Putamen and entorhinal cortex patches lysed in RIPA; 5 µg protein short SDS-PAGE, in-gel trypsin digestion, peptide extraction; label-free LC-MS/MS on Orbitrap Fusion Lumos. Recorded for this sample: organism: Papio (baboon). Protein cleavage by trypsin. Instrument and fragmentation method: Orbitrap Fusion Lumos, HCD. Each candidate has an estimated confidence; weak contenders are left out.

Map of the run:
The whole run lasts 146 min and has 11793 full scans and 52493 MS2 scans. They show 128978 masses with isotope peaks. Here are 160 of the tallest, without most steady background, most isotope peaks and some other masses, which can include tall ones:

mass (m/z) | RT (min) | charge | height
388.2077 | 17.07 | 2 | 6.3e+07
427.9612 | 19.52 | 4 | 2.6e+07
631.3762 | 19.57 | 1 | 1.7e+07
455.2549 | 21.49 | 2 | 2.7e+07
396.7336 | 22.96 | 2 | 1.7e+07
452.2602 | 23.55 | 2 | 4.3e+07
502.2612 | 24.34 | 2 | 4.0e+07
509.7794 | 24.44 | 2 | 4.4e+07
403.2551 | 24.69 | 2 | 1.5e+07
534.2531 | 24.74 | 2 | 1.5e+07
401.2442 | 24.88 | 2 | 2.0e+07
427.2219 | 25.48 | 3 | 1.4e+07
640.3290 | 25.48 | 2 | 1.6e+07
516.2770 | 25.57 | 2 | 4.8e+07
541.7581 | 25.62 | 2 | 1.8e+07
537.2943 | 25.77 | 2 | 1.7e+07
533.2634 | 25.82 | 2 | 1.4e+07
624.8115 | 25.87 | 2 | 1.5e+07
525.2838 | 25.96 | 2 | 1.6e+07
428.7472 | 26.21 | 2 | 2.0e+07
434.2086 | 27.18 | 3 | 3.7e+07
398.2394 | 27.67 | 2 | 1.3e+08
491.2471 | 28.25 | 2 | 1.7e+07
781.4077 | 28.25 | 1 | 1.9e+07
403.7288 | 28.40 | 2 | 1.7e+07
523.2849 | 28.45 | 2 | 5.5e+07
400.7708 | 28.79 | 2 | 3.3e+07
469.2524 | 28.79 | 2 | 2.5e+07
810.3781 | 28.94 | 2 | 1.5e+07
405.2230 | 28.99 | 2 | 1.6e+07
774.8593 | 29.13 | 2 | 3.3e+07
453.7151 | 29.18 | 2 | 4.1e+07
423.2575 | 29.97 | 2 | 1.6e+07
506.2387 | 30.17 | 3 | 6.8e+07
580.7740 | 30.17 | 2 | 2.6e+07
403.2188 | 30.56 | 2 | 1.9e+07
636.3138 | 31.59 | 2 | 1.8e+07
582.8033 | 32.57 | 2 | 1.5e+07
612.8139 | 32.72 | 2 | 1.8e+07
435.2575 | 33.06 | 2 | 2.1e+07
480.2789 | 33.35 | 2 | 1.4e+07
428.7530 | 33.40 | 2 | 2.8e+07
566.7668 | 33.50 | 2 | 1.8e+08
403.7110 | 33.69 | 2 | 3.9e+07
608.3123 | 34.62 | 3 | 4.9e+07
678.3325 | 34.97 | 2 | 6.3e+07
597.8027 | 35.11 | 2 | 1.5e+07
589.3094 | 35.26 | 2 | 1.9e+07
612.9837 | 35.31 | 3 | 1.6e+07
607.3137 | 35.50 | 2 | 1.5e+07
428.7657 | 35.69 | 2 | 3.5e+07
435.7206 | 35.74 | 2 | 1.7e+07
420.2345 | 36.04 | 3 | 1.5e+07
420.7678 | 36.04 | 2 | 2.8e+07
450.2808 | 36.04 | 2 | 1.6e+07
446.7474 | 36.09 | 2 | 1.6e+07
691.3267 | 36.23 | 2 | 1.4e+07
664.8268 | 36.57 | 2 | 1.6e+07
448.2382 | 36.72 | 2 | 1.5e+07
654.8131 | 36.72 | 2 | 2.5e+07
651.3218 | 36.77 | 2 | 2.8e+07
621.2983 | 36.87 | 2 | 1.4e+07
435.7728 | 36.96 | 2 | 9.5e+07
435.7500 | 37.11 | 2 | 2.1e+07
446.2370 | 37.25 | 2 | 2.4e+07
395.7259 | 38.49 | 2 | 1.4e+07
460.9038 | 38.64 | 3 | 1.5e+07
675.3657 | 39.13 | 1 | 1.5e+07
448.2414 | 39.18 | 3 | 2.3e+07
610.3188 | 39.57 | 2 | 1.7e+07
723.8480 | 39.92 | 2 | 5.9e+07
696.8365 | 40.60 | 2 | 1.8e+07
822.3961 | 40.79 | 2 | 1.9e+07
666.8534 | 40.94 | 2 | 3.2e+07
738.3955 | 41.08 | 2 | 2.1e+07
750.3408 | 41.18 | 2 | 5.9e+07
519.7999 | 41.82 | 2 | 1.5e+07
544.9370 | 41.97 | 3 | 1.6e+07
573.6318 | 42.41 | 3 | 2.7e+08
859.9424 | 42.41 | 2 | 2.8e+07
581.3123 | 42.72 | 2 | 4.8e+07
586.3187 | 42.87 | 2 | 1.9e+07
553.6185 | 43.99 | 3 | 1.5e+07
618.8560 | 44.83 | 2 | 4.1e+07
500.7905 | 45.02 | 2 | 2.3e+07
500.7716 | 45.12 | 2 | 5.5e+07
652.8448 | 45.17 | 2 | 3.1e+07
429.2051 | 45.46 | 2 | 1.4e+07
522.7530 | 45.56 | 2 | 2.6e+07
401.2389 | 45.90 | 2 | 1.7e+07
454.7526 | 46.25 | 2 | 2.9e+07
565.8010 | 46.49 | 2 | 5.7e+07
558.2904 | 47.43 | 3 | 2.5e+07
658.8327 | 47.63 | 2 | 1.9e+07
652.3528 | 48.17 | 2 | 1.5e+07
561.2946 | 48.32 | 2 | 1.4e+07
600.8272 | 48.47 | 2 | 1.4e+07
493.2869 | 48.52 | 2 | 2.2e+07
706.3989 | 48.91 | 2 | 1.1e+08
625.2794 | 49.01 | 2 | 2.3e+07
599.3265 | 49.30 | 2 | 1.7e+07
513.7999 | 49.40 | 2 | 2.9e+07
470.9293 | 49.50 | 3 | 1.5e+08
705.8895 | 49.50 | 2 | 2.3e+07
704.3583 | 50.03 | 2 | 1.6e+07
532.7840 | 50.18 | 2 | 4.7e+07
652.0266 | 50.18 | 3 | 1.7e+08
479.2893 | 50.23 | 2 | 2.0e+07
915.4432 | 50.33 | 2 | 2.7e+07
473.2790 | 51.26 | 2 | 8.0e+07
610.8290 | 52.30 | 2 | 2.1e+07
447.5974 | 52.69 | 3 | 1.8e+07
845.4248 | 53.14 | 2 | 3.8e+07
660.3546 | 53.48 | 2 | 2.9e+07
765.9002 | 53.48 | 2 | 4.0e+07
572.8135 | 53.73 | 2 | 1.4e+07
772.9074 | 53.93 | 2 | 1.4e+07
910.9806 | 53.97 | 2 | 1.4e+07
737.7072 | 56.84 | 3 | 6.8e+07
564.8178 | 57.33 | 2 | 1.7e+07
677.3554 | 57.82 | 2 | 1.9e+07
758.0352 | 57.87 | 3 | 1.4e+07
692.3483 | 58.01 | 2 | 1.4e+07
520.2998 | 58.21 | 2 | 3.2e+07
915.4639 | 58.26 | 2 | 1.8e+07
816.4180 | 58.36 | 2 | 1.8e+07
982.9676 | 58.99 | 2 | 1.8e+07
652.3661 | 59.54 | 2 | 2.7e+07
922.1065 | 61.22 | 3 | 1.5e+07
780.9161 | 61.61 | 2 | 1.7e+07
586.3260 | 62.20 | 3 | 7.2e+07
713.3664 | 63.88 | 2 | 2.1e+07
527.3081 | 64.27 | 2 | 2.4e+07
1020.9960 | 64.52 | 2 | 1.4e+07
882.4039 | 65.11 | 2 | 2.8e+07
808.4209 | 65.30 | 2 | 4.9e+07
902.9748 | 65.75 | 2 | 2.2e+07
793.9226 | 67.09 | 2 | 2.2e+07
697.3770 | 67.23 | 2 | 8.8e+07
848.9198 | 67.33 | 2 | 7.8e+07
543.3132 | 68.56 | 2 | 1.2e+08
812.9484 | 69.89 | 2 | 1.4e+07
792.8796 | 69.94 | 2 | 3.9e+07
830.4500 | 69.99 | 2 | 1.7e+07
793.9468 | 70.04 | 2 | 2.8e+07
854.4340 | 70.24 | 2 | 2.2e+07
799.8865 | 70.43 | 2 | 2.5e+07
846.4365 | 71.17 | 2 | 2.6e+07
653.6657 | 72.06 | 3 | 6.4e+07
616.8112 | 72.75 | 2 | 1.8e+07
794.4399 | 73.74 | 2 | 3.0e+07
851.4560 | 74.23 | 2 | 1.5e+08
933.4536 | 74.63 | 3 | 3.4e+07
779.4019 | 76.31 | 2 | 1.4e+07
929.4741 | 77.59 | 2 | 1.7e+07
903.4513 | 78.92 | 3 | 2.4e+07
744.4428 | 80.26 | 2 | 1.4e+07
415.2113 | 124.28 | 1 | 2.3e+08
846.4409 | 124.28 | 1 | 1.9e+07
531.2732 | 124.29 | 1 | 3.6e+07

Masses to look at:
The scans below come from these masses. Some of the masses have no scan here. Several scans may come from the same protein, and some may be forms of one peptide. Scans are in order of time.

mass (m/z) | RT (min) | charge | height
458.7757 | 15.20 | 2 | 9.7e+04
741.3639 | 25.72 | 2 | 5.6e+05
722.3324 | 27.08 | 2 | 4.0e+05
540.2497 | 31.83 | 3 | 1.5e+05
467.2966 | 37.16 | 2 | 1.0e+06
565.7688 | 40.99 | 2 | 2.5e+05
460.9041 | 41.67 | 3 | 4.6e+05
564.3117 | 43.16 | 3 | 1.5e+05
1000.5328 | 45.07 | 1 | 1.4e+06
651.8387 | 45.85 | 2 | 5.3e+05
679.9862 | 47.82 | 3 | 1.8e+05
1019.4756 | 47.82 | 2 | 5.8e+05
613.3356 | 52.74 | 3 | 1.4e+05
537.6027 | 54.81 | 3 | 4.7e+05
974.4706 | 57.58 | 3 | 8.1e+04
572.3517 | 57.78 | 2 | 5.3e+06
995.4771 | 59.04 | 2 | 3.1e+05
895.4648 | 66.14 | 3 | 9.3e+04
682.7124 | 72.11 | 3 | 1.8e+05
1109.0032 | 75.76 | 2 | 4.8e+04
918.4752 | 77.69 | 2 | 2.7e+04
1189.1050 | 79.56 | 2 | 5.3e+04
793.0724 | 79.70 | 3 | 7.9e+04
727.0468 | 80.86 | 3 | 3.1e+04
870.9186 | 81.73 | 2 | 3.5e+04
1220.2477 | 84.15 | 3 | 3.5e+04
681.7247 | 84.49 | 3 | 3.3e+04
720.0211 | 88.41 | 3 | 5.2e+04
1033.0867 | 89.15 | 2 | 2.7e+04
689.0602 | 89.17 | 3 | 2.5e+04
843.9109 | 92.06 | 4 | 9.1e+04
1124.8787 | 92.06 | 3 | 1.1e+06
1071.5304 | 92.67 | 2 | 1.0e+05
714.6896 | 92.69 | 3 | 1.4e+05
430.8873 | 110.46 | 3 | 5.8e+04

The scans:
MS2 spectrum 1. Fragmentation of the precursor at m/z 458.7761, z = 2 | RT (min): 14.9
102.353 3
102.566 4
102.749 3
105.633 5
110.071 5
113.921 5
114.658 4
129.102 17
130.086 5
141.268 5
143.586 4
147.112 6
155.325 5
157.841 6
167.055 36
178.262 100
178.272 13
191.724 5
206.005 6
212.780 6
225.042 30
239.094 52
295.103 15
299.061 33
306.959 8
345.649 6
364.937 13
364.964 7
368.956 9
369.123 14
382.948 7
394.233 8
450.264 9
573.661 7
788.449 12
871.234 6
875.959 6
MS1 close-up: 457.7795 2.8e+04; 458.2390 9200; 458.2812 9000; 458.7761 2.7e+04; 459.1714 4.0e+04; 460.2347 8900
Peak assignments: no assignments
Sequence: unassigned

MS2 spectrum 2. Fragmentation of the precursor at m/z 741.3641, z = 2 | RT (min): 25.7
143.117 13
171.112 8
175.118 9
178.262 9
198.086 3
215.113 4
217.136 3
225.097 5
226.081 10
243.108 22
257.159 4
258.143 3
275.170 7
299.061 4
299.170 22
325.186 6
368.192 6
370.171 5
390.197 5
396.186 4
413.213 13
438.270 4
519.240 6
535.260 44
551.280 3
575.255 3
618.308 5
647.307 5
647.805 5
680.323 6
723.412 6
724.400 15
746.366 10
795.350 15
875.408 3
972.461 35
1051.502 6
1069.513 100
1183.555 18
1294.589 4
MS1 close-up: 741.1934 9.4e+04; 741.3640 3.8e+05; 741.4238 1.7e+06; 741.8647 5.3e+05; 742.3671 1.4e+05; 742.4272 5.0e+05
Peak assignments: 143.117 (a2) | 171.112 (b2) | 215.113 (QN-CO internal) | 243.108 (QN internal) | 257.159 (y2-H2O) | 258.143 (y2-NH3) | 275.170 (y2) | 299.170 (b3) | 390.197 (y3) | 396.186 (b4-NH3) | 413.213 (b4) | 519.240 (y4) | 535.260 (y10^2) | 551.280 (PPEGAV internal) | 618.308 (y5) | 647.307 (y12-H2O^2) | 647.805 (y12-H2O^2 13C) | 746.366 (y7) | 875.408 (y8) | 972.461 (y9) | 1051.502 (y10-H2O) | 1069.513 (y10) | 1183.555 (y11) | 1294.589 (y12-NH3)
Sequence: AVQNPPEGAVEDQK (prob. 99%)

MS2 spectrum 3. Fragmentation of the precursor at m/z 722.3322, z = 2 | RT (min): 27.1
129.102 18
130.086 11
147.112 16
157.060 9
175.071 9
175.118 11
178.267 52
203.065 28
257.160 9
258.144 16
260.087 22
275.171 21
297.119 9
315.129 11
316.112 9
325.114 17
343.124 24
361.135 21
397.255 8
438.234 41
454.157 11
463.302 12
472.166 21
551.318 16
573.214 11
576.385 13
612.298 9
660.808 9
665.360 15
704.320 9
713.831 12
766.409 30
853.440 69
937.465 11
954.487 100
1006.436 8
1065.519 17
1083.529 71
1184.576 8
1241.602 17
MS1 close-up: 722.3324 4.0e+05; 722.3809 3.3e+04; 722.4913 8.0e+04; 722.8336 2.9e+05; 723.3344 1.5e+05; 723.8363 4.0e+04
Peak assignments: 129.102 (y1-H2O) | 130.086 (y1-NH3) | 147.112 (y1) | 175.071 (a2) | 203.065 (b2) | 257.160 (y2-H2O) | 258.144 (y2-NH3) | 260.087 (b3) | 275.171 (y2) | 343.124 (b4-H2O) | 361.135 (b4) | 438.234 (y3) | 472.166 (b5-H2O) | 551.318 (y4) | 573.214 (b6-H2O) | 612.298 (y11-H2O^2) | 665.360 (y5) | 766.409 (y6) | 853.440 (y7) | 937.465 (y8-NH3) | 954.487 (y8) | 1006.436 (b10) | 1065.519 (y9-H2O) | 1083.529 (y9) | 1184.576 (y10) | 1241.602 (y11)
Sequence: SDGTETSTNLYQK (prob. 99%)

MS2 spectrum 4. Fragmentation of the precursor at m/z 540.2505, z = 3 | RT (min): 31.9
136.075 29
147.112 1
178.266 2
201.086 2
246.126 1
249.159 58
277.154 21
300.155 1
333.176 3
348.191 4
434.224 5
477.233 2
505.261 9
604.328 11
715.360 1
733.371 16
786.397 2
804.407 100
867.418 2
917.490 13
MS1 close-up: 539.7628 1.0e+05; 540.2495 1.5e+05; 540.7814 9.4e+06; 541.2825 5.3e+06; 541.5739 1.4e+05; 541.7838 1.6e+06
Peak assignments: no assignments
Sequence: no confident match

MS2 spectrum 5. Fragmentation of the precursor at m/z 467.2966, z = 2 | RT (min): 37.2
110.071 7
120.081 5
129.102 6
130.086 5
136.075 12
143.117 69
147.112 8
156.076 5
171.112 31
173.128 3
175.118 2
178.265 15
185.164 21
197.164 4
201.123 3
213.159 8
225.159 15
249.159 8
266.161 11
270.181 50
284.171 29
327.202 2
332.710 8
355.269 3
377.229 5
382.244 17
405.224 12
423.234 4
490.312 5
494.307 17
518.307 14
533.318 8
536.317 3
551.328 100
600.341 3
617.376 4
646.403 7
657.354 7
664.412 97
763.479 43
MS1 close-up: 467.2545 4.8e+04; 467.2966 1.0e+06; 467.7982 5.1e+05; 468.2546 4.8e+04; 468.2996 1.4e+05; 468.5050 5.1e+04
Peak assignments: 110.071 (immonium H) | 129.102 (y1-H2O) | 130.086 (y1-NH3) | 143.117 (a2) | 147.112 (y1) | 171.112 (b2) | 185.164 (LV-CO internal) | 213.159 (LV internal) | 266.161 (y2-H2O) | 270.181 (b3) | 284.171 (y2) | 332.710 (y6^2) | 382.244 (y7^2) | 405.224 (GPLH internal) | 494.307 (y4) | 551.328 (y5) | 664.412 (y6) | 763.479 (y7)
Sequence: GLVLGPLHK (prob. 99%)

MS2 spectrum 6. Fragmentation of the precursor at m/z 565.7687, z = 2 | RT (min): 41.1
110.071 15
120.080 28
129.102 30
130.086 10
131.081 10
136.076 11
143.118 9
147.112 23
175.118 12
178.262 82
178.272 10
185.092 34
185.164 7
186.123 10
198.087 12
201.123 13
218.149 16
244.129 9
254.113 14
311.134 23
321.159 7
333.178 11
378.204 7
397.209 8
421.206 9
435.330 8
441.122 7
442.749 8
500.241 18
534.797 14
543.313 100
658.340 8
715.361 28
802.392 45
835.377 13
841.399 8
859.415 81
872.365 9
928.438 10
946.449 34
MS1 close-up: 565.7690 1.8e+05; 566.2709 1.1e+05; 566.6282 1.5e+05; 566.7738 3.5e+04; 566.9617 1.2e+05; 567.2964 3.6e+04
Peak assignments: 129.102 (y1-H2O) | 130.086 (y1-NH3) | 147.112 (y1) | 185.092 (b2) | 201.123 (y2-NH3) | 218.149 (y2) | 244.129 (a3) | 254.113 (b3-H2O) | 311.134 (b4-H2O) | 321.159 (y6-NH3^2) | 333.178 (y3) | 397.209 (PLDA internal) | 421.206 (y9-H2O^2) | 500.241 (y11-H2O^2) | 543.313 (y5) | 658.340 (y6) | 715.361 (y7) | 802.392 (y8) | 841.399 (y9-H2O) | 859.415 (y9) | 928.438 (y10-H2O) | 946.449 (y10)
Sequence: [+42.0106]-AASGSGDPLDAK (prob. 99%)

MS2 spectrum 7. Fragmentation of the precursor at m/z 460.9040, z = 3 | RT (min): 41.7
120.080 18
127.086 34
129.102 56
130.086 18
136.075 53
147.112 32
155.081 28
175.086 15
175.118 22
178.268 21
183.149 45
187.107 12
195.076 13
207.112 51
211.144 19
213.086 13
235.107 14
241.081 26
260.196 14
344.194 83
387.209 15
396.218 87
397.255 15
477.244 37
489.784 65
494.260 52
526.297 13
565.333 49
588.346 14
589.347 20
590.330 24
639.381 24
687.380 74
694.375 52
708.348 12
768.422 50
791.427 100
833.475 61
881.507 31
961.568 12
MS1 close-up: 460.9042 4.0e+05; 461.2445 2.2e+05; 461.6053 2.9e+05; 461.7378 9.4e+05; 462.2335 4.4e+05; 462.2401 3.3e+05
Peak assignments: 129.102 (y1-H2O) | 130.086 (y1-NH3) | 147.112 (y1) | 241.081 (b2-H2O) | 260.196 (y2) | 397.255 (y3) | 489.784 (y8^2) | 526.297 (y4) | 639.381 (y5) | 768.422 (y6) | 881.507 (y7)
Sequence: EEGSPLELEHLK (prob. 99%)

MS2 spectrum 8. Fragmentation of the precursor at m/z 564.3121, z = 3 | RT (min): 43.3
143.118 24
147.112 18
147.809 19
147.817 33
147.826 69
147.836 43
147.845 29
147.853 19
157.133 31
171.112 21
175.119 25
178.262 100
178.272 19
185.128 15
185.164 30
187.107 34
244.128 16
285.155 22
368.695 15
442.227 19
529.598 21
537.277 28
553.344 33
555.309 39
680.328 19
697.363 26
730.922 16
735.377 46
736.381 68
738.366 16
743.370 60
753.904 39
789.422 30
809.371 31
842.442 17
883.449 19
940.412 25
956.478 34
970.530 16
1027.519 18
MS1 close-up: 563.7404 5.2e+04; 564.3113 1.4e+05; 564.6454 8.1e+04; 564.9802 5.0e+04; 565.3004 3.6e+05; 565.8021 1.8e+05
Peak assignments: 157.133 (a2) | 175.119 (y1) | 185.128 (b2) | 697.363 (y13^2) | 753.904 (y14^2) | 789.422 (y15^2) | 970.530 (y9)
Sequence: LALSQAHSLVQAEAPR (prob. 90%)
Probable co-eluting peptide: VANVELYYR (2+, m/z 563.80): 171.112 (b2) | 285.155 (b3) | 743.370 (y5) | 842.442 (y6) | 956.478 (y7) | 1027.519 (y8)

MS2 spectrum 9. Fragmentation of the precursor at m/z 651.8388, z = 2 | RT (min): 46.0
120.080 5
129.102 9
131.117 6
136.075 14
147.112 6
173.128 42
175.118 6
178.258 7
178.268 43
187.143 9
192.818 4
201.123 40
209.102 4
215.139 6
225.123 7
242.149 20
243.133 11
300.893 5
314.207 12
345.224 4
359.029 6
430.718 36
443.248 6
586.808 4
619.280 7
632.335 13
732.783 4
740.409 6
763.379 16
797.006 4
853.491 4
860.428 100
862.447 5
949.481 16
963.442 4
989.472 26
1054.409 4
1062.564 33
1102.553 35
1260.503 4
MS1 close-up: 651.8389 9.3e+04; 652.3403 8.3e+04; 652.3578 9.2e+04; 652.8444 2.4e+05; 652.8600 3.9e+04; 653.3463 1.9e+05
Peak assignments: 173.128 (a2) | 175.118 (y1) | 201.123 (b2) | 215.139 (IE-CO internal) | 225.123 (IE-H2O internal) | 243.133 (IE internal) | 314.207 (b3) | 345.224 (y3) | 430.718 (y8^2) | 443.248 (b4) | 632.335 (y6) | 763.379 (y7) | 860.428 (y8) | 989.472 (y9) | 1102.553 (y10)
Sequence: TVIEPMASEGLR (prob. 99%)

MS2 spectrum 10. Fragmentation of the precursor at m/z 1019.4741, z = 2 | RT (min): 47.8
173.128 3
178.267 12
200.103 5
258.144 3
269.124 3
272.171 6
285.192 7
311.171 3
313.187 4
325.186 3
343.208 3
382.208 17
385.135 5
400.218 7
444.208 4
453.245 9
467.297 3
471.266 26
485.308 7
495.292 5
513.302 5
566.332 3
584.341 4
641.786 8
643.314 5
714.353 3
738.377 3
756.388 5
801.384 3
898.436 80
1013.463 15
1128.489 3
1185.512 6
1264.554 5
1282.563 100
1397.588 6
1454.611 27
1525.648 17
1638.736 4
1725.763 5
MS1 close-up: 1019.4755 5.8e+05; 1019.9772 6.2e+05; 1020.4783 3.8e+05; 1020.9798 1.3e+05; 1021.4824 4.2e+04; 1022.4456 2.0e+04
Peak assignments: 200.103 (b3) | 258.144 (GLS internal) | 272.171 (y2) | 285.192 (a4) | 313.187 (b4) | 343.208 (y3) | 382.208 (b5-H2O) | 385.135 (DPGD internal) | 400.218 (b5) | 471.266 (y5) | 485.308 (a6) | 495.292 (b6-H2O) | 513.302 (b6) | 566.332 (b7-H2O) | 584.341 (b7) | 641.786 (y14^2) | 643.314 (y7) | 714.353 (y8) | 738.377 (b9-H2O) | 756.388 (b9) | 801.384 (y9) | 898.436 (y10) | 1013.463 (y11) | 1128.489 (y12) | 1185.512 (y13) | 1264.554 (y14-H2O) | 1282.563 (y14) | 1397.588 (y15) | 1454.611 (y16) | 1525.648 (y17) | 1638.736 (y18) | 1725.763 (y19)
Sequence: AAGLSLAGDPGDDPSAGDGAAPR (prob. 99%)

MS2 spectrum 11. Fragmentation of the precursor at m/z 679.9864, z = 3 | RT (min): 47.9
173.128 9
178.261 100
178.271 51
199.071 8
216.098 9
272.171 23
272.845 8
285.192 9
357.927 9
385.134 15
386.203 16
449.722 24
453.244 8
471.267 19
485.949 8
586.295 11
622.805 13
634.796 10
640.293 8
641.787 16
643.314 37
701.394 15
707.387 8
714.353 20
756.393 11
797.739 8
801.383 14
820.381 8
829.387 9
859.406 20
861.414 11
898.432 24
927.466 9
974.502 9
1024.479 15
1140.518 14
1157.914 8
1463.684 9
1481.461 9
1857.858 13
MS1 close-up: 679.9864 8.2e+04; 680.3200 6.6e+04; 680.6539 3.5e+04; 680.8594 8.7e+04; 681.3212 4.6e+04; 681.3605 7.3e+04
The same neutral mass as scan 10, in a different charge state and at about the same time. Recurring here: scan 10's b9, y2, y5, y7, y8, y9, y10 and y14^2.
Peak assignments: 216.098 (SAG internal) | 272.171 (y2) | 385.134 (DPGD internal) | 449.722 (y10^2) | 471.267 (y5) | 586.295 (y6) | 641.787 (y14^2) | 643.314 (y7) | 714.353 (y8) | 756.393 (b9) | 801.383 (y9) | 898.432 (y10) | 1140.518 (b13)
Sequence: AAGLSLAGDPGDDPSAGDGAAPR (prob. 90%)

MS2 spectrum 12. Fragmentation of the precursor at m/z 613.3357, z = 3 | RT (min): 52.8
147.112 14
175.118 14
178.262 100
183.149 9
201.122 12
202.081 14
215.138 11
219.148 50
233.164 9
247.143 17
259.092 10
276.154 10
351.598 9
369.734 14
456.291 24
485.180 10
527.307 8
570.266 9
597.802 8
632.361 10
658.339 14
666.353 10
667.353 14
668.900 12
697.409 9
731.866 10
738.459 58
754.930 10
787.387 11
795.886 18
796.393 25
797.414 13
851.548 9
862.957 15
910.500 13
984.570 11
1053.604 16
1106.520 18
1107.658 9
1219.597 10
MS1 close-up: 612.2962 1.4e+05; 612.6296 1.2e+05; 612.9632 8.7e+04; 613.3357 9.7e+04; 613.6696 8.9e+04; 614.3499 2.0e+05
Peak assignments: 175.118 (y1) | 369.734 (y7^2) | 456.291 (y4) | 485.180 (b5-NH3) | 527.307 (y10^2) | 668.900 (y13^2) | 697.409 (y14^2) | 731.866 (b15-NH3^2) | 738.459 (y7) | 851.548 (y8) | 862.957 (y17^2) | 1053.604 (y10)
Sequence: LGC[+57.0215]NGLGLSDLPGKPLAR (prob. 90%)

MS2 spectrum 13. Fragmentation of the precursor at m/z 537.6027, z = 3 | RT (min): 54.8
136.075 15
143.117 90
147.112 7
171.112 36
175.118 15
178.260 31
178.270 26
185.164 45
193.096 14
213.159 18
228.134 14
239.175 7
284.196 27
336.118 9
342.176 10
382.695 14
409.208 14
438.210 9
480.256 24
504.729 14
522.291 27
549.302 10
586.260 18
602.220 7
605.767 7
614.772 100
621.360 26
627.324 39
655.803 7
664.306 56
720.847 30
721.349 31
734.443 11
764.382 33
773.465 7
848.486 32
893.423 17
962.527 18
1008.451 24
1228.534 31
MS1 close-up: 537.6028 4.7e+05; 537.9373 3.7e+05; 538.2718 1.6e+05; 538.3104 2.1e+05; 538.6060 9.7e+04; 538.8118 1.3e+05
Peak assignments: 136.075 (immonium Y) | 143.117 (a2) | 171.112 (b2) | 175.118 (y1) | 185.164 (VL-CO internal) | 213.159 (VL internal) | 284.196 (b3) | 336.118 (GYD internal) | 382.695 (y6^2) | 438.210 (y7-H2O^2) | 480.256 (y4) | 504.729 (y8^2) | 586.260 (y9^2) | 605.767 (y10-H2O^2) | 614.772 (y10^2) | 627.324 (y5) | 664.306 (y11^2) | 720.847 (y12^2) | 721.349 (y12^2 13C) | 764.382 (y6) | 893.423 (y7) | 1008.451 (y8) | 1228.534 (y10)
Sequence: AVLVGYDEHFSFAR (prob. 99%)
Probable co-eluting peptide: LNNLVLFDK (2+, m/z 538.31): 147.112 (y1) | 228.134 (b2) | 342.176 (b3) | 409.208 (y3) | 522.291 (y4) | 621.360 (y5) | 734.443 (y6) | 848.486 (y7) | 962.527 (y8)

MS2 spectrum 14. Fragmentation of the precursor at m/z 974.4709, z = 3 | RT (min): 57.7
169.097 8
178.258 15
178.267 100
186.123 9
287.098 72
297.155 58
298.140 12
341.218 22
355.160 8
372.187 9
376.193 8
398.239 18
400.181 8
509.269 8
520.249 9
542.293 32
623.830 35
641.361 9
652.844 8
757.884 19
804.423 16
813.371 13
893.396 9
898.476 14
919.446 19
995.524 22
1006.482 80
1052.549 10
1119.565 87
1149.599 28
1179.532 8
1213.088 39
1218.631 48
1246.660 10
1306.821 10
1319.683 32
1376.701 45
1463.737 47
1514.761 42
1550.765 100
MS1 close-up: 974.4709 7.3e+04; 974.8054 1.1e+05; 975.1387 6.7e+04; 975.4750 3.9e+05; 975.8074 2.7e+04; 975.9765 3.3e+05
Peak assignments: 297.155 (PAQ internal) | 298.140 (b3) | 355.160 (PAEG internal) | 376.193 (y3) | 623.830 (y12^2) | 757.884 (y16^2) | 898.476 (y8) | 995.524 (y9) | 1052.549 (y10) | 1149.599 (y11) | 1213.088 (y26^2) | 1246.660 (y12) | 1514.761 (y16)
Sequence: [+42.0106]-SAPAQPPAEGTEGTAPGGGPPGPPPNLTSNR (prob. 90%)

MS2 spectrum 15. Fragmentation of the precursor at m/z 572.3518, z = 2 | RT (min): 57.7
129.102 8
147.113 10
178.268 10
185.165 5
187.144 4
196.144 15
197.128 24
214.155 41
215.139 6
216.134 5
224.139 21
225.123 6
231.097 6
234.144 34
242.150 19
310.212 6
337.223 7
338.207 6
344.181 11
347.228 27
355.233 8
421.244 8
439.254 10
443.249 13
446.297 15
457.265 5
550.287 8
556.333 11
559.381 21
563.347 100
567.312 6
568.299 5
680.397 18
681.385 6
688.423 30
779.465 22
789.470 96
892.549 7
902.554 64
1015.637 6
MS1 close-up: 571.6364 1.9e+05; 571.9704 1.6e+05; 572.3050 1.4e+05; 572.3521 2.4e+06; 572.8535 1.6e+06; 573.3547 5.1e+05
Peak assignments: 129.102 (y1-H2O) | 147.113 (y1) | 187.144 (IT-CO internal) | 197.128 (IT-H2O internal) | 214.155 (a2) | 215.139 (IT internal) | 216.134 (y2-H2O) | 224.139 (b2-H2O) | 225.123 (b2-NH3) | 231.097 (TE internal) | 234.144 (y2) | 242.150 (b2) | 337.223 (b3-H2O) | 338.207 (b3-NH3) | 344.181 (ITE internal) | 347.228 (y3) | 355.233 (b3) | 439.254 (b4-NH3) | 443.249 (TELV internal) | 446.297 (y4) | 457.265 (LITE internal) | 559.381 (y5) | 563.347 (parent-H2O^2) | 567.312 (b5-H2O) | 568.299 (b5-NH3) | 680.397 (b6-H2O) | 681.385 (b6-NH3) | 688.423 (y6) | 779.465 (b7-H2O) | 789.470 (y7) | 892.549 (b8-H2O) | 902.554 (y8) | 1015.637 (y9)
Sequence: QLITELVISK (prob. 99%)

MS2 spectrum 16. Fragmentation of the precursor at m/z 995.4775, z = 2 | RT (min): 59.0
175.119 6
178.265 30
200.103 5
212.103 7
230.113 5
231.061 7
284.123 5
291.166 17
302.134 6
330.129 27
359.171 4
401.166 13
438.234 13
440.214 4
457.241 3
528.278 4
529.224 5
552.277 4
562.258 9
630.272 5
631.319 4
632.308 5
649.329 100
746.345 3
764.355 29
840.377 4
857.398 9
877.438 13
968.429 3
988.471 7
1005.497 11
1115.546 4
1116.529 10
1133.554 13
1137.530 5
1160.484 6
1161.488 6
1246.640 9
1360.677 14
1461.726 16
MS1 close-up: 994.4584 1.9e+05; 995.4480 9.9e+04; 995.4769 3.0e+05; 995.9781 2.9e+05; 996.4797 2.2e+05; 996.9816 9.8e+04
Peak assignments: 200.103 (AQ internal) | 212.103 (PN internal) | 230.113 (QT internal) | 231.061 (b2) | 291.166 (y3) | 302.134 (a3) | 330.129 (b3) | 359.171 (PNF internal) | 401.166 (b4) | 438.234 (y4) | 440.214 (IDPN internal) | 457.241 (QTNL internal) | 529.224 (b5) | 552.277 (y5) | 630.272 (b6) | 631.319 (y6-H2O) | 632.308 (y6-NH3) | 649.329 (y6) | 746.345 (y7-H2O) | 764.355 (y7) | 840.377 (b8-NH3) | 857.398 (b8) | 877.438 (y8) | 968.429 (b9-NH3) | 988.471 (y9-NH3) | 1005.497 (y9) | 1115.546 (y10-H2O) | 1116.529 (y10-NH3) | 1133.554 (y10) | 1246.640 (y11) | 1360.677 (y12) | 1461.726 (y13)
Sequence: DDVAQTNLQQIDPNFGSK (prob. 99%)

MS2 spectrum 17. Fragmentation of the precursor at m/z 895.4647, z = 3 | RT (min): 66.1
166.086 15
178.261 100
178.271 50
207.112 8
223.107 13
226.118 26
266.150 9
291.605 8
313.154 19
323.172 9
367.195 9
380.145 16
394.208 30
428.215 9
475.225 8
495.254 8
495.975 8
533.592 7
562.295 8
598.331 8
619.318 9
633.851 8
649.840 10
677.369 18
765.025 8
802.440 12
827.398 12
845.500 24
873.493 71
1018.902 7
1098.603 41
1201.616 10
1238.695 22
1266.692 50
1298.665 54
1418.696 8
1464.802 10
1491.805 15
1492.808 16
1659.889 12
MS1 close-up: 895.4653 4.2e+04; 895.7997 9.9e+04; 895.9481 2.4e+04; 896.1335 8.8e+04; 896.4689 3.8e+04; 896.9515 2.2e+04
Peak assignments: 166.086 (y1) | 266.150 (PPA internal) | 313.154 (y2) | 323.172 (PQP internal) | 367.195 (PAPT internal) | 394.208 (PQPA internal) | 428.215 (PSVGS internal) | 562.295 (PAPQPA internal) | 598.331 (b12^2) | 619.318 (PQPAPQ internal) | 633.851 (b13^2) | 677.369 (b7) | 827.398 (y8) | 845.500 (a9) | 873.493 (b9) | 1098.603 (b11) | 1238.695 (a13) | 1266.692 (b13) | 1418.696 (y14) | 1491.805 (b15) | 1492.808 (b15 13C) | 1659.889 (b17)
Sequence: RPPPASAPVPQPAPQPAPTPSVGSSFF (prob. 90%)

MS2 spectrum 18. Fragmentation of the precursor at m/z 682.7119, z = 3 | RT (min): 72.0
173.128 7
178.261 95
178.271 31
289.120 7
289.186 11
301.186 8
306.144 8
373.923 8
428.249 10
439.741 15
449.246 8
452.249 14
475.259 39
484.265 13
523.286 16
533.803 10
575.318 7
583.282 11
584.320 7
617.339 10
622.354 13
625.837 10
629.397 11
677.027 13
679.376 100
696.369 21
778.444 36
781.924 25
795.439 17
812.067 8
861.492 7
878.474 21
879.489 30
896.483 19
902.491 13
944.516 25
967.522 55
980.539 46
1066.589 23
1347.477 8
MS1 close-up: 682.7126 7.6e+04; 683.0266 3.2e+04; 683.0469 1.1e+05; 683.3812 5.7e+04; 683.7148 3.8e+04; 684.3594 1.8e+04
Peak assignments: 289.186 (y3) | 306.144 (AYA internal) | 439.741 (b8-H2O^2) | 452.249 (y4) | 475.259 (b9-H2O^2) | 484.265 (b9^2) | 523.286 (y5) | 533.803 (b10^2) | 575.318 (b11-H2O^2) | 583.282 (b5) | 584.320 (b11^2) | 617.339 (y13-H2O^2) | 622.354 (y6) | 625.837 (b12-H2O^2) | 679.376 (y7) | 696.369 (b6) | 778.444 (y8) | 795.439 (b7) | 878.474 (b8-H2O) | 879.489 (y9) | 896.483 (b8) | 967.522 (b9) | 980.539 (y10) | 1066.589 (b10)
Sequence: KGFSYLVTAVTTVGVAYAAK (prob. 99%)

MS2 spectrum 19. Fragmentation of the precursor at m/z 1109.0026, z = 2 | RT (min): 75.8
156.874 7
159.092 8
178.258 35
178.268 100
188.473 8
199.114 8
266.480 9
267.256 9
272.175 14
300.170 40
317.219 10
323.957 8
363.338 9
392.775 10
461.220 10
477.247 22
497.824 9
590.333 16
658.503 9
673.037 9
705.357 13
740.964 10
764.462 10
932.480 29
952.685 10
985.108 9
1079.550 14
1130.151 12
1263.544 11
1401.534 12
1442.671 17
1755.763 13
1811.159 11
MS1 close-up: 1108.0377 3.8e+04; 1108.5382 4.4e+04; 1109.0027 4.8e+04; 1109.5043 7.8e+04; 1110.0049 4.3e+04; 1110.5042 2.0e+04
Peak assignments: 159.092 (immonium W) | 272.175 (a2) | 300.170 (b2) | 317.219 (y3) | 477.247 (y4) | 590.333 (y5) | 705.357 (y6) | 932.480 (y9) | 1079.550 (y10) | 1442.671 (y13)
Sequence: LWVDTC[+57.0215]SEM[+15.9949]FGGLDIC[+57.0215]AVK (prob. 90%)

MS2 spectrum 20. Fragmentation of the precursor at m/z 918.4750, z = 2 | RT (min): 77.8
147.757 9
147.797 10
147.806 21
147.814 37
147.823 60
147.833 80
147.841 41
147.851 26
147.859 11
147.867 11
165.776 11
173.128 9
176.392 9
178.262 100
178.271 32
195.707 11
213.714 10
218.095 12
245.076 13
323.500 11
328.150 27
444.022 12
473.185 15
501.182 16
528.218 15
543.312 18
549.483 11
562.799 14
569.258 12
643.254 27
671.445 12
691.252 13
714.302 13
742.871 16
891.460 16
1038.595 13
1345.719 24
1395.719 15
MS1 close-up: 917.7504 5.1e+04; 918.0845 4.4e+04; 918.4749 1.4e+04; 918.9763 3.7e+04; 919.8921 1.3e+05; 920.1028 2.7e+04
Peak assignments: 328.150 (b3) | 543.312 (y5) | 891.460 (y8) | 1395.719 (y12)
Sequence: TPEIIDLYSNFPIGEK (prob. 90%)

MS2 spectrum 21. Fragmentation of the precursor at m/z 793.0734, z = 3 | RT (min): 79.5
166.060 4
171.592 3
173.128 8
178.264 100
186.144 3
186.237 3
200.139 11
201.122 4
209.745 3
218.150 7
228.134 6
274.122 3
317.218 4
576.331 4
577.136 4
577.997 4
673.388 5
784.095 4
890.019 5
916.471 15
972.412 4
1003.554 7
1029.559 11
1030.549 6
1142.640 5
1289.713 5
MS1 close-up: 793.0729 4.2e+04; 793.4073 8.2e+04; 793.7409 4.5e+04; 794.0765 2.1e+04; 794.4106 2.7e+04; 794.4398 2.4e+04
Peak assignments: 200.139 (a2) | 201.122 (y2-NH3) | 218.150 (y2) | 228.134 (b2) | 317.218 (y3) | 673.388 (y6) | 916.471 (y8) | 972.412 (b9-NH3) | 1029.559 (y9) | 1142.640 (y10) | 1289.713 (y11)
Sequence: NLSNAEIC[+57.0215]SVFLLDQNELVAK (prob. 90%)

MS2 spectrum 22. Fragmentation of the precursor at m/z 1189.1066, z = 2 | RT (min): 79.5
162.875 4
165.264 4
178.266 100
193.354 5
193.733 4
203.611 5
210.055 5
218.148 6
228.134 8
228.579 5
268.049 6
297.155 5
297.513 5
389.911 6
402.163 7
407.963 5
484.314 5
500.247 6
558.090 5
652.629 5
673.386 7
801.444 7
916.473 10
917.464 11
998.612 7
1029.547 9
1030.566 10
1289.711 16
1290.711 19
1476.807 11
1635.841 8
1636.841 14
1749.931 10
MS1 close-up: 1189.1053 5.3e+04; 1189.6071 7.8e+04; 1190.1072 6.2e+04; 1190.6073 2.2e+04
Same neutral mass as scan 21, in a different charge state and at about the same time. Recurring here: scan 21's b2, y2, y6, y8, y9 and y11.
Peak assignments: 218.148 (y2) | 228.134 (b2) | 297.155 (b3-H2O) | 402.163 (SNAE internal) | 500.247 (b5) | 673.386 (y6) | 801.444 (y7) | 916.473 (y8) | 1029.547 (y9) | 1289.711 (y11) | 1290.711 (y11 13C) | 1635.841 (y14) | 1636.841 (y14 13C)
Sequence: NLSNAEIC[+57.0215]SVFLLDQNELVAK (prob. 90%)

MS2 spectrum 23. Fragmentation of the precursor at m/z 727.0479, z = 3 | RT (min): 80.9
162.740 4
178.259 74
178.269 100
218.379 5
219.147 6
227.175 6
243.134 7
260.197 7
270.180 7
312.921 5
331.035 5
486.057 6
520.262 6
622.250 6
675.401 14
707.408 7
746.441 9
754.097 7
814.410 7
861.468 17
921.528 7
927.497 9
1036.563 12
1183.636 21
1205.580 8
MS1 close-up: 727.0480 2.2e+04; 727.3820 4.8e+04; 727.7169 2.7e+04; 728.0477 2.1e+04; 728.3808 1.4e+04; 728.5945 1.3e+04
Peak assignments: 227.175 (b2) | 260.197 (y2) | 675.401 (y6) | 746.441 (y7) | 814.410 (b7) | 861.468 (y8) | 927.497 (b8) | 1205.580 (b10)
Sequence: ILQLC[+57.0215]GELYDLDASSLQLK (prob. 90%)

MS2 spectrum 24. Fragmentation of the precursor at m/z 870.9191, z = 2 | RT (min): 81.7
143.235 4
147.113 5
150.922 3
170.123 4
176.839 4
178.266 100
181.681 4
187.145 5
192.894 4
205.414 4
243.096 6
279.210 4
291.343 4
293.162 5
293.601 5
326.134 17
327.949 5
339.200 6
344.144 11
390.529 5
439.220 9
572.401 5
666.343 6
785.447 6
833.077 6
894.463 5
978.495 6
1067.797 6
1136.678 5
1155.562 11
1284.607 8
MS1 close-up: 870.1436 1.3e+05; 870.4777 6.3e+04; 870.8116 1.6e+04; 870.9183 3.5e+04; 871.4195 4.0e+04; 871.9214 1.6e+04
Peak assignments: 147.113 (y1) | 243.096 (b2) | 326.134 (b3-H2O) | 344.144 (b3) | 439.220 (b4-H2O) | 666.343 (y5) | 894.463 (y7) | 1155.562 (y9) | 1284.607 (y10)
Sequence: [+42.0106]-AETLEFNDIYQEVK (prob. 99%)

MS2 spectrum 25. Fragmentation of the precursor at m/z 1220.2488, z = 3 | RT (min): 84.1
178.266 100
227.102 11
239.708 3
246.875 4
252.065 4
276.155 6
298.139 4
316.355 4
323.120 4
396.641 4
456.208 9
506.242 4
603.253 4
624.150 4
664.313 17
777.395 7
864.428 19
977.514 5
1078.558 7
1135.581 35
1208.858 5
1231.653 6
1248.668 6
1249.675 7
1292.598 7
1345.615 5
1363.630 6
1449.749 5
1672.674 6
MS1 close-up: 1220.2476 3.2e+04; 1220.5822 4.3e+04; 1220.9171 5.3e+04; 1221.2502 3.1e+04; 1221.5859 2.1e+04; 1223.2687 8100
Peak assignments: 227.102 (PE internal) | 276.155 (y2) | 298.139 (APE internal) | 456.208 (b5) | 506.242 (y4) | 664.313 (y6) | 777.395 (y7) | 864.428 (y8) | 977.514 (y9) | 1078.558 (y10) | 1135.581 (y11) | 1248.668 (y12) | 1249.675 (y12 13C) | 1292.598 (b13) | 1345.615 (b14-H2O) | 1363.630 (b14)
Sequence: ASAPEPPAEEELAAGTTSASDDLEALGTLSLGTTEEK (prob. 90%)

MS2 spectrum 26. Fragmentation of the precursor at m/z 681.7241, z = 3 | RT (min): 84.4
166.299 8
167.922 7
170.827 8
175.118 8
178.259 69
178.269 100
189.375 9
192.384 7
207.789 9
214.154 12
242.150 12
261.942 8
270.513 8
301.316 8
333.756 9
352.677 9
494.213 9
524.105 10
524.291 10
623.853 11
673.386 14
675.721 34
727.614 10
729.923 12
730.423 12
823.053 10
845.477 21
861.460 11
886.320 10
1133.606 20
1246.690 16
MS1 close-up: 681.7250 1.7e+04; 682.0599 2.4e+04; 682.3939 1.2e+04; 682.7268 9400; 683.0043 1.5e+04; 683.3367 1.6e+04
Relative to scan 15, the neutral mass is about 899.46 Da heavier. Shared peaks include that scan's b2. Moved by the same mass: scan 15's y2 to 1133.606 (y9 here), y3 to 1246.690 (y10 here).
Peak assignments: 175.118 (y1) | 214.154 (a2) | 242.150 (b2) | 623.853 (y10^2) | 673.386 (y11^2) | 675.721 (parent-H2O^3) | 729.923 (y12^2) | 730.423 (y6) | 861.460 (y7) | 1133.606 (y9) | 1246.690 (y10)
Sequence: QLITELVISK[+57.0215]MNQLLSR (prob. 75%)

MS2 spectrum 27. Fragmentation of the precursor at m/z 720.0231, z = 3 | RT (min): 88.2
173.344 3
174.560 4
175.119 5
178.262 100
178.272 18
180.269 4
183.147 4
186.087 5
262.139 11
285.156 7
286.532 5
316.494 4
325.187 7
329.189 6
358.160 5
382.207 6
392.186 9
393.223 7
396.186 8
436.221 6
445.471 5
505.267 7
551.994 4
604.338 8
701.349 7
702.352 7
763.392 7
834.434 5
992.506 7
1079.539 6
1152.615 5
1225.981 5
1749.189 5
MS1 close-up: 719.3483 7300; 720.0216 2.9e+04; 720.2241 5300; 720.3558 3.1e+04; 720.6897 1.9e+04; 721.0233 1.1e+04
Peak assignments: 186.087 (b2) | 285.156 (b3) | 382.207 (y7^2) | 436.221 (y4) | 763.392 (y7) | 834.434 (y8) | 992.506 (y10)
Sequence: NAVTQFISSMSASADVLAM[+15.9949]AK (prob. 90%)

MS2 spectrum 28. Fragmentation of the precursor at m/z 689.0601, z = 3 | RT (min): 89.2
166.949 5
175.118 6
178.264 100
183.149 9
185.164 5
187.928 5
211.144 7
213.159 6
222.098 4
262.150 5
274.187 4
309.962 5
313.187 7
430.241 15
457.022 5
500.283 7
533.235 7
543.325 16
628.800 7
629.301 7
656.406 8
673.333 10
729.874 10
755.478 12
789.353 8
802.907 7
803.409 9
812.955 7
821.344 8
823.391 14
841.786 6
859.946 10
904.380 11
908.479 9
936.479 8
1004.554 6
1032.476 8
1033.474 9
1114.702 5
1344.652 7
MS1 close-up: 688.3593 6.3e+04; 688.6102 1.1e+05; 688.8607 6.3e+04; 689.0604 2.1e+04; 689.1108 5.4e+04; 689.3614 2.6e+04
Peak assignments: 175.118 (y1) | 185.164 (a2) | 213.159 (b2) | 262.150 (y2) | 430.241 (y4) | 543.325 (y5) | 656.406 (y6) | 755.478 (y7) | 812.955 (y16^2)
Sequence: IVVEPPDAAAFTVVLLAPSR (prob. 90%)
Probable co-eluting peptide: DNTIEHLLPLFLAQLKDEC[+57.0215]PEVR (4+, m/z 688.36): 274.187 (y2) | 500.283 (y4) | 789.353 (y6) | 823.391 (b7) | 904.380 (y7) | 936.479 (b8) | 1032.476 (y8) | 1344.652 (y11)

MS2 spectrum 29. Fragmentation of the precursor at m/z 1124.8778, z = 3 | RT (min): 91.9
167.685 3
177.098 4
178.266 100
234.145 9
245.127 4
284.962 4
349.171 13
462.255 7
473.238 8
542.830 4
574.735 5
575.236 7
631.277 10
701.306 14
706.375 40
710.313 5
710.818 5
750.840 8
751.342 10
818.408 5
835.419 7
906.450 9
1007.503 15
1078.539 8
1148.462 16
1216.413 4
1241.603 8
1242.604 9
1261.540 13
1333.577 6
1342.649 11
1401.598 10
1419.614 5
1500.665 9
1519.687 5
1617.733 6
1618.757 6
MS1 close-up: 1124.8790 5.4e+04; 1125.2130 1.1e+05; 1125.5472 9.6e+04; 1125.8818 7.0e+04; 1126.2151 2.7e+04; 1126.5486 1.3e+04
Peak assignments: 234.145 (y2) | 245.127 (PF internal) | 349.171 (y3) | 462.255 (y4) | 473.238 (PFID internal) | 574.735 (b9^2) | 575.236 (b9^2 13C) | 631.277 (b10^2) | 701.306 (b12-H2O^2) | 706.375 (y6) | 710.313 (b12^2) | 710.818 (b12^2 13C) | 750.840 (b13-H2O^2) | 751.342 (b13-H2O^2 13C) | 835.419 (y7) | 906.450 (y8) | 1007.503 (y9) | 1078.539 (y10) | 1148.462 (b9) | 1241.603 (y11) | 1242.604 (y11 13C) | 1261.540 (b10) | 1342.649 (y12) | 1401.598 (b12-H2O) | 1419.614 (b12) | 1500.665 (b13-H2O)
Sequence: VENHYDFQDIASVVALTQTYATAEPFIDSK (prob. 90%)

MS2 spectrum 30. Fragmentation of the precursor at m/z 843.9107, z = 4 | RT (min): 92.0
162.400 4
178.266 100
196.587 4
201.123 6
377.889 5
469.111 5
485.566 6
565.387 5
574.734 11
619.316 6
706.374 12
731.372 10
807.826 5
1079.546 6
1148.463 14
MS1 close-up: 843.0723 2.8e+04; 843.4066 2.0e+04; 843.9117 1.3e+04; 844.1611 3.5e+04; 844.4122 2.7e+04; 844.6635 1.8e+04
Same neutral mass as scan 29, in a different charge state and at about the same time. Shared peaks include scan 29's b9, b9^2 and y6.
Peak assignments: 201.123 (a2) | 574.734 (b9^2) | 706.374 (y6) | 1148.463 (b9)
Sequence: VENHYDFQDIASVVALTQTYATAEPFIDSK (prob. 60%)

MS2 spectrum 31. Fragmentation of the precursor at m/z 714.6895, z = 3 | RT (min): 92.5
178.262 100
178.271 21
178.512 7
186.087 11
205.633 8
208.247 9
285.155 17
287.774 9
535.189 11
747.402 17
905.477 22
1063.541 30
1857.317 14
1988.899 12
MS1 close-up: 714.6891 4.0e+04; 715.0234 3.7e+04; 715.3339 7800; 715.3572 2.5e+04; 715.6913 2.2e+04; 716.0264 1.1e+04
Compared with scan 27, this peptide measures about 16.00 Da lighter. The peaks in common include scan 27's b2 and b3. Shifted by that mass: scan 27's y7 to 747.402.
Peak assignments: 186.087 (b2) | 285.155 (b3) | 747.402 (y7) | 905.477 (y9) | 1063.541 (y11)
Sequence: NAVTQFISSMSASADVLAMAK (prob. 90%)

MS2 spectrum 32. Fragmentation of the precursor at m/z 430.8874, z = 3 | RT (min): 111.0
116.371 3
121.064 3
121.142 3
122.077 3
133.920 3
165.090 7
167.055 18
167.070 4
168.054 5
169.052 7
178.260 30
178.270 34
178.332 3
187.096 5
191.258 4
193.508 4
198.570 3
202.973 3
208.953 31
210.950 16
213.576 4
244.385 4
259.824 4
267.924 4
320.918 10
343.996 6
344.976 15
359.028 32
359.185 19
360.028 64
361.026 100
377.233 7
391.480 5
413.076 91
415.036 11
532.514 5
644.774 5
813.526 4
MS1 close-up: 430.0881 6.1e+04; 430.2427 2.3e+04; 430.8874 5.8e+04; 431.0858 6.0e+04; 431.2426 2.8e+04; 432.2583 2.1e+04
Peak assignments: no assignments
Sequence: not identified

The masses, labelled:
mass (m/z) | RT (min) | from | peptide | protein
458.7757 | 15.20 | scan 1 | unassigned | -
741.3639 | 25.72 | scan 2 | AVQNPPEGAVEDQK | PDE2A
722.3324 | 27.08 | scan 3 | SDGTETSTNLYQK | PREP
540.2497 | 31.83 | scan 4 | unassigned | -
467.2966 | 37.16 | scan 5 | GLVLGPLHK | SLC3A2
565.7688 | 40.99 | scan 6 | [+42.0106]-AASGSGDPLDAK | Cytochrome c oxidase assembly factor 3 (A0A2I3MGF0)
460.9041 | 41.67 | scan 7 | EEGSPLELEHLK | SLC3A2
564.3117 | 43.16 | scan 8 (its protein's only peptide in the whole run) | LALSQAHSLVQAEAPR | TIMM29 (rests on one peptide)
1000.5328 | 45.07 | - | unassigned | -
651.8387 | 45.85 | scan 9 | TVIEPMASEGLR | ATP2B1
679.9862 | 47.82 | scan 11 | AAGLSLAGDPGDDPSAGDGAAPR | PDXP
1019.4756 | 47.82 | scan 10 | AAGLSLAGDPGDDPSAGDGAAPR | PDXP
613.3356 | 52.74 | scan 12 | LGC[+57.0215]NGLGLSDLPGKPLAR | PDE2A
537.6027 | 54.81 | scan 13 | AVLVGYDEHFSFAR | PDXP
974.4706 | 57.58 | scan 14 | [+42.0106]-SAPAQPPAEGTEGTAPGGGPPGPPPNLTSNR | VAMP1
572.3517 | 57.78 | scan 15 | QLITELVISK | SYN2
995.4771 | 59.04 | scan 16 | DDVAQTNLQQIDPNFGSK | SLC3A2
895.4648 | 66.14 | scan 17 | RPPPASAPVPQPAPQPAPTPSVGSSFF | SYN2
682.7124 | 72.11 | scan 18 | KGFSYLVTAVTTVGVAYAAK | UQCRFS1
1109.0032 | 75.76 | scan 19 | LWVDTC[+57.0215]SEM[+15.9949]FGGLDIC[+57.0215]AVK | SYN2
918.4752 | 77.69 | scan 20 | TPEIIDLYSNFPIGEK | GAK
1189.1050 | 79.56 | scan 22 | NLSNAEIC[+57.0215]SVFLLDQNELVAK | PDE2A
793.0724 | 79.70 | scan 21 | NLSNAEIC[+57.0215]SVFLLDQNELVAK | PDE2A
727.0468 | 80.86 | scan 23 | ILQLC[+57.0215]GELYDLDASSLQLK | PDE2A
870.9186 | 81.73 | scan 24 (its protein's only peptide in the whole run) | [+42.0106]-AETLEFNDIYQEVK | SSRP1 (rests on one peptide)
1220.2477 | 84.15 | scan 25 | ASAPEPPAEEELAAGTTSASDDLEALGTLSLGTTEEK | NCKIPSD
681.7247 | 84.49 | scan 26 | QLITELVISK[+57.0215]MNQLLSR (uncertain) | SYN2, if the peptide is right
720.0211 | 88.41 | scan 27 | NAVTQFISSMSASADVLAM[+15.9949]AK | UQCRFS1
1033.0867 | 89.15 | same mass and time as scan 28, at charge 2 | IVVEPPDAAAFTVVLLAPSR | RASGRF2
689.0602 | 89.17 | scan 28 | IVVEPPDAAAFTVVLLAPSR | RASGRF2
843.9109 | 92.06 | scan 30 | VENHYDFQDIASVVALTQTYATAEPFIDSK (uncertain) | SYN2, if the peptide is right
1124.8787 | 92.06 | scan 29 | VENHYDFQDIASVVALTQTYATAEPFIDSK | SYN2
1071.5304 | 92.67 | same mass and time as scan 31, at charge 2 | NAVTQFISSMSASADVLAMAK | UQCRFS1
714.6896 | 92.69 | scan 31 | NAVTQFISSMSASADVLAMAK | UQCRFS1
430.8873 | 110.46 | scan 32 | unassigned | -

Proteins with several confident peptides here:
- Scans 2, 12, 21, 22 and 23: 4 peptides of Phosphodiesterase (PDE2A, A0A2I3MVC2, Papio anubis). These scans cover residues 118-135, 206-219, 231-249 and 424-444 of its 942 residues.
- Scans 5, 7 and 16: 3 peptides of Amino acid transporter heavy chain SLC3A2 (SLC3A2, A0A2I3N0V4, Papio anubis). These scans cover residues 228-236, 240-257 and 574-585 of its 600 residues.
- Scans 10, 11 and 13: 2 peptides of Chronophin (PDXP, A0A096NJX4, Papio anubis). These scans cover residues 170-192 and 195-208 of its 346 residues.
- Scans 15, 17, 19 and 29: 4 peptides of Synapsin-2 (SYN2, A0A096MUZ6, Papio anubis). These scans cover residues 59-85, 284-313, 357-375 and 406-415 of its 584 residues. Scans 26 and 30 may belong here too.
- Scans 18, 27 and 31: 2 peptides of Ubiquinol-cytochrome c reductase, Rieske iron-sulfur polypeptide 1 (UQCRFS1, A0A0A0MXF2, Papio anubis). These scans cover residues 160-200 of its 323 residues.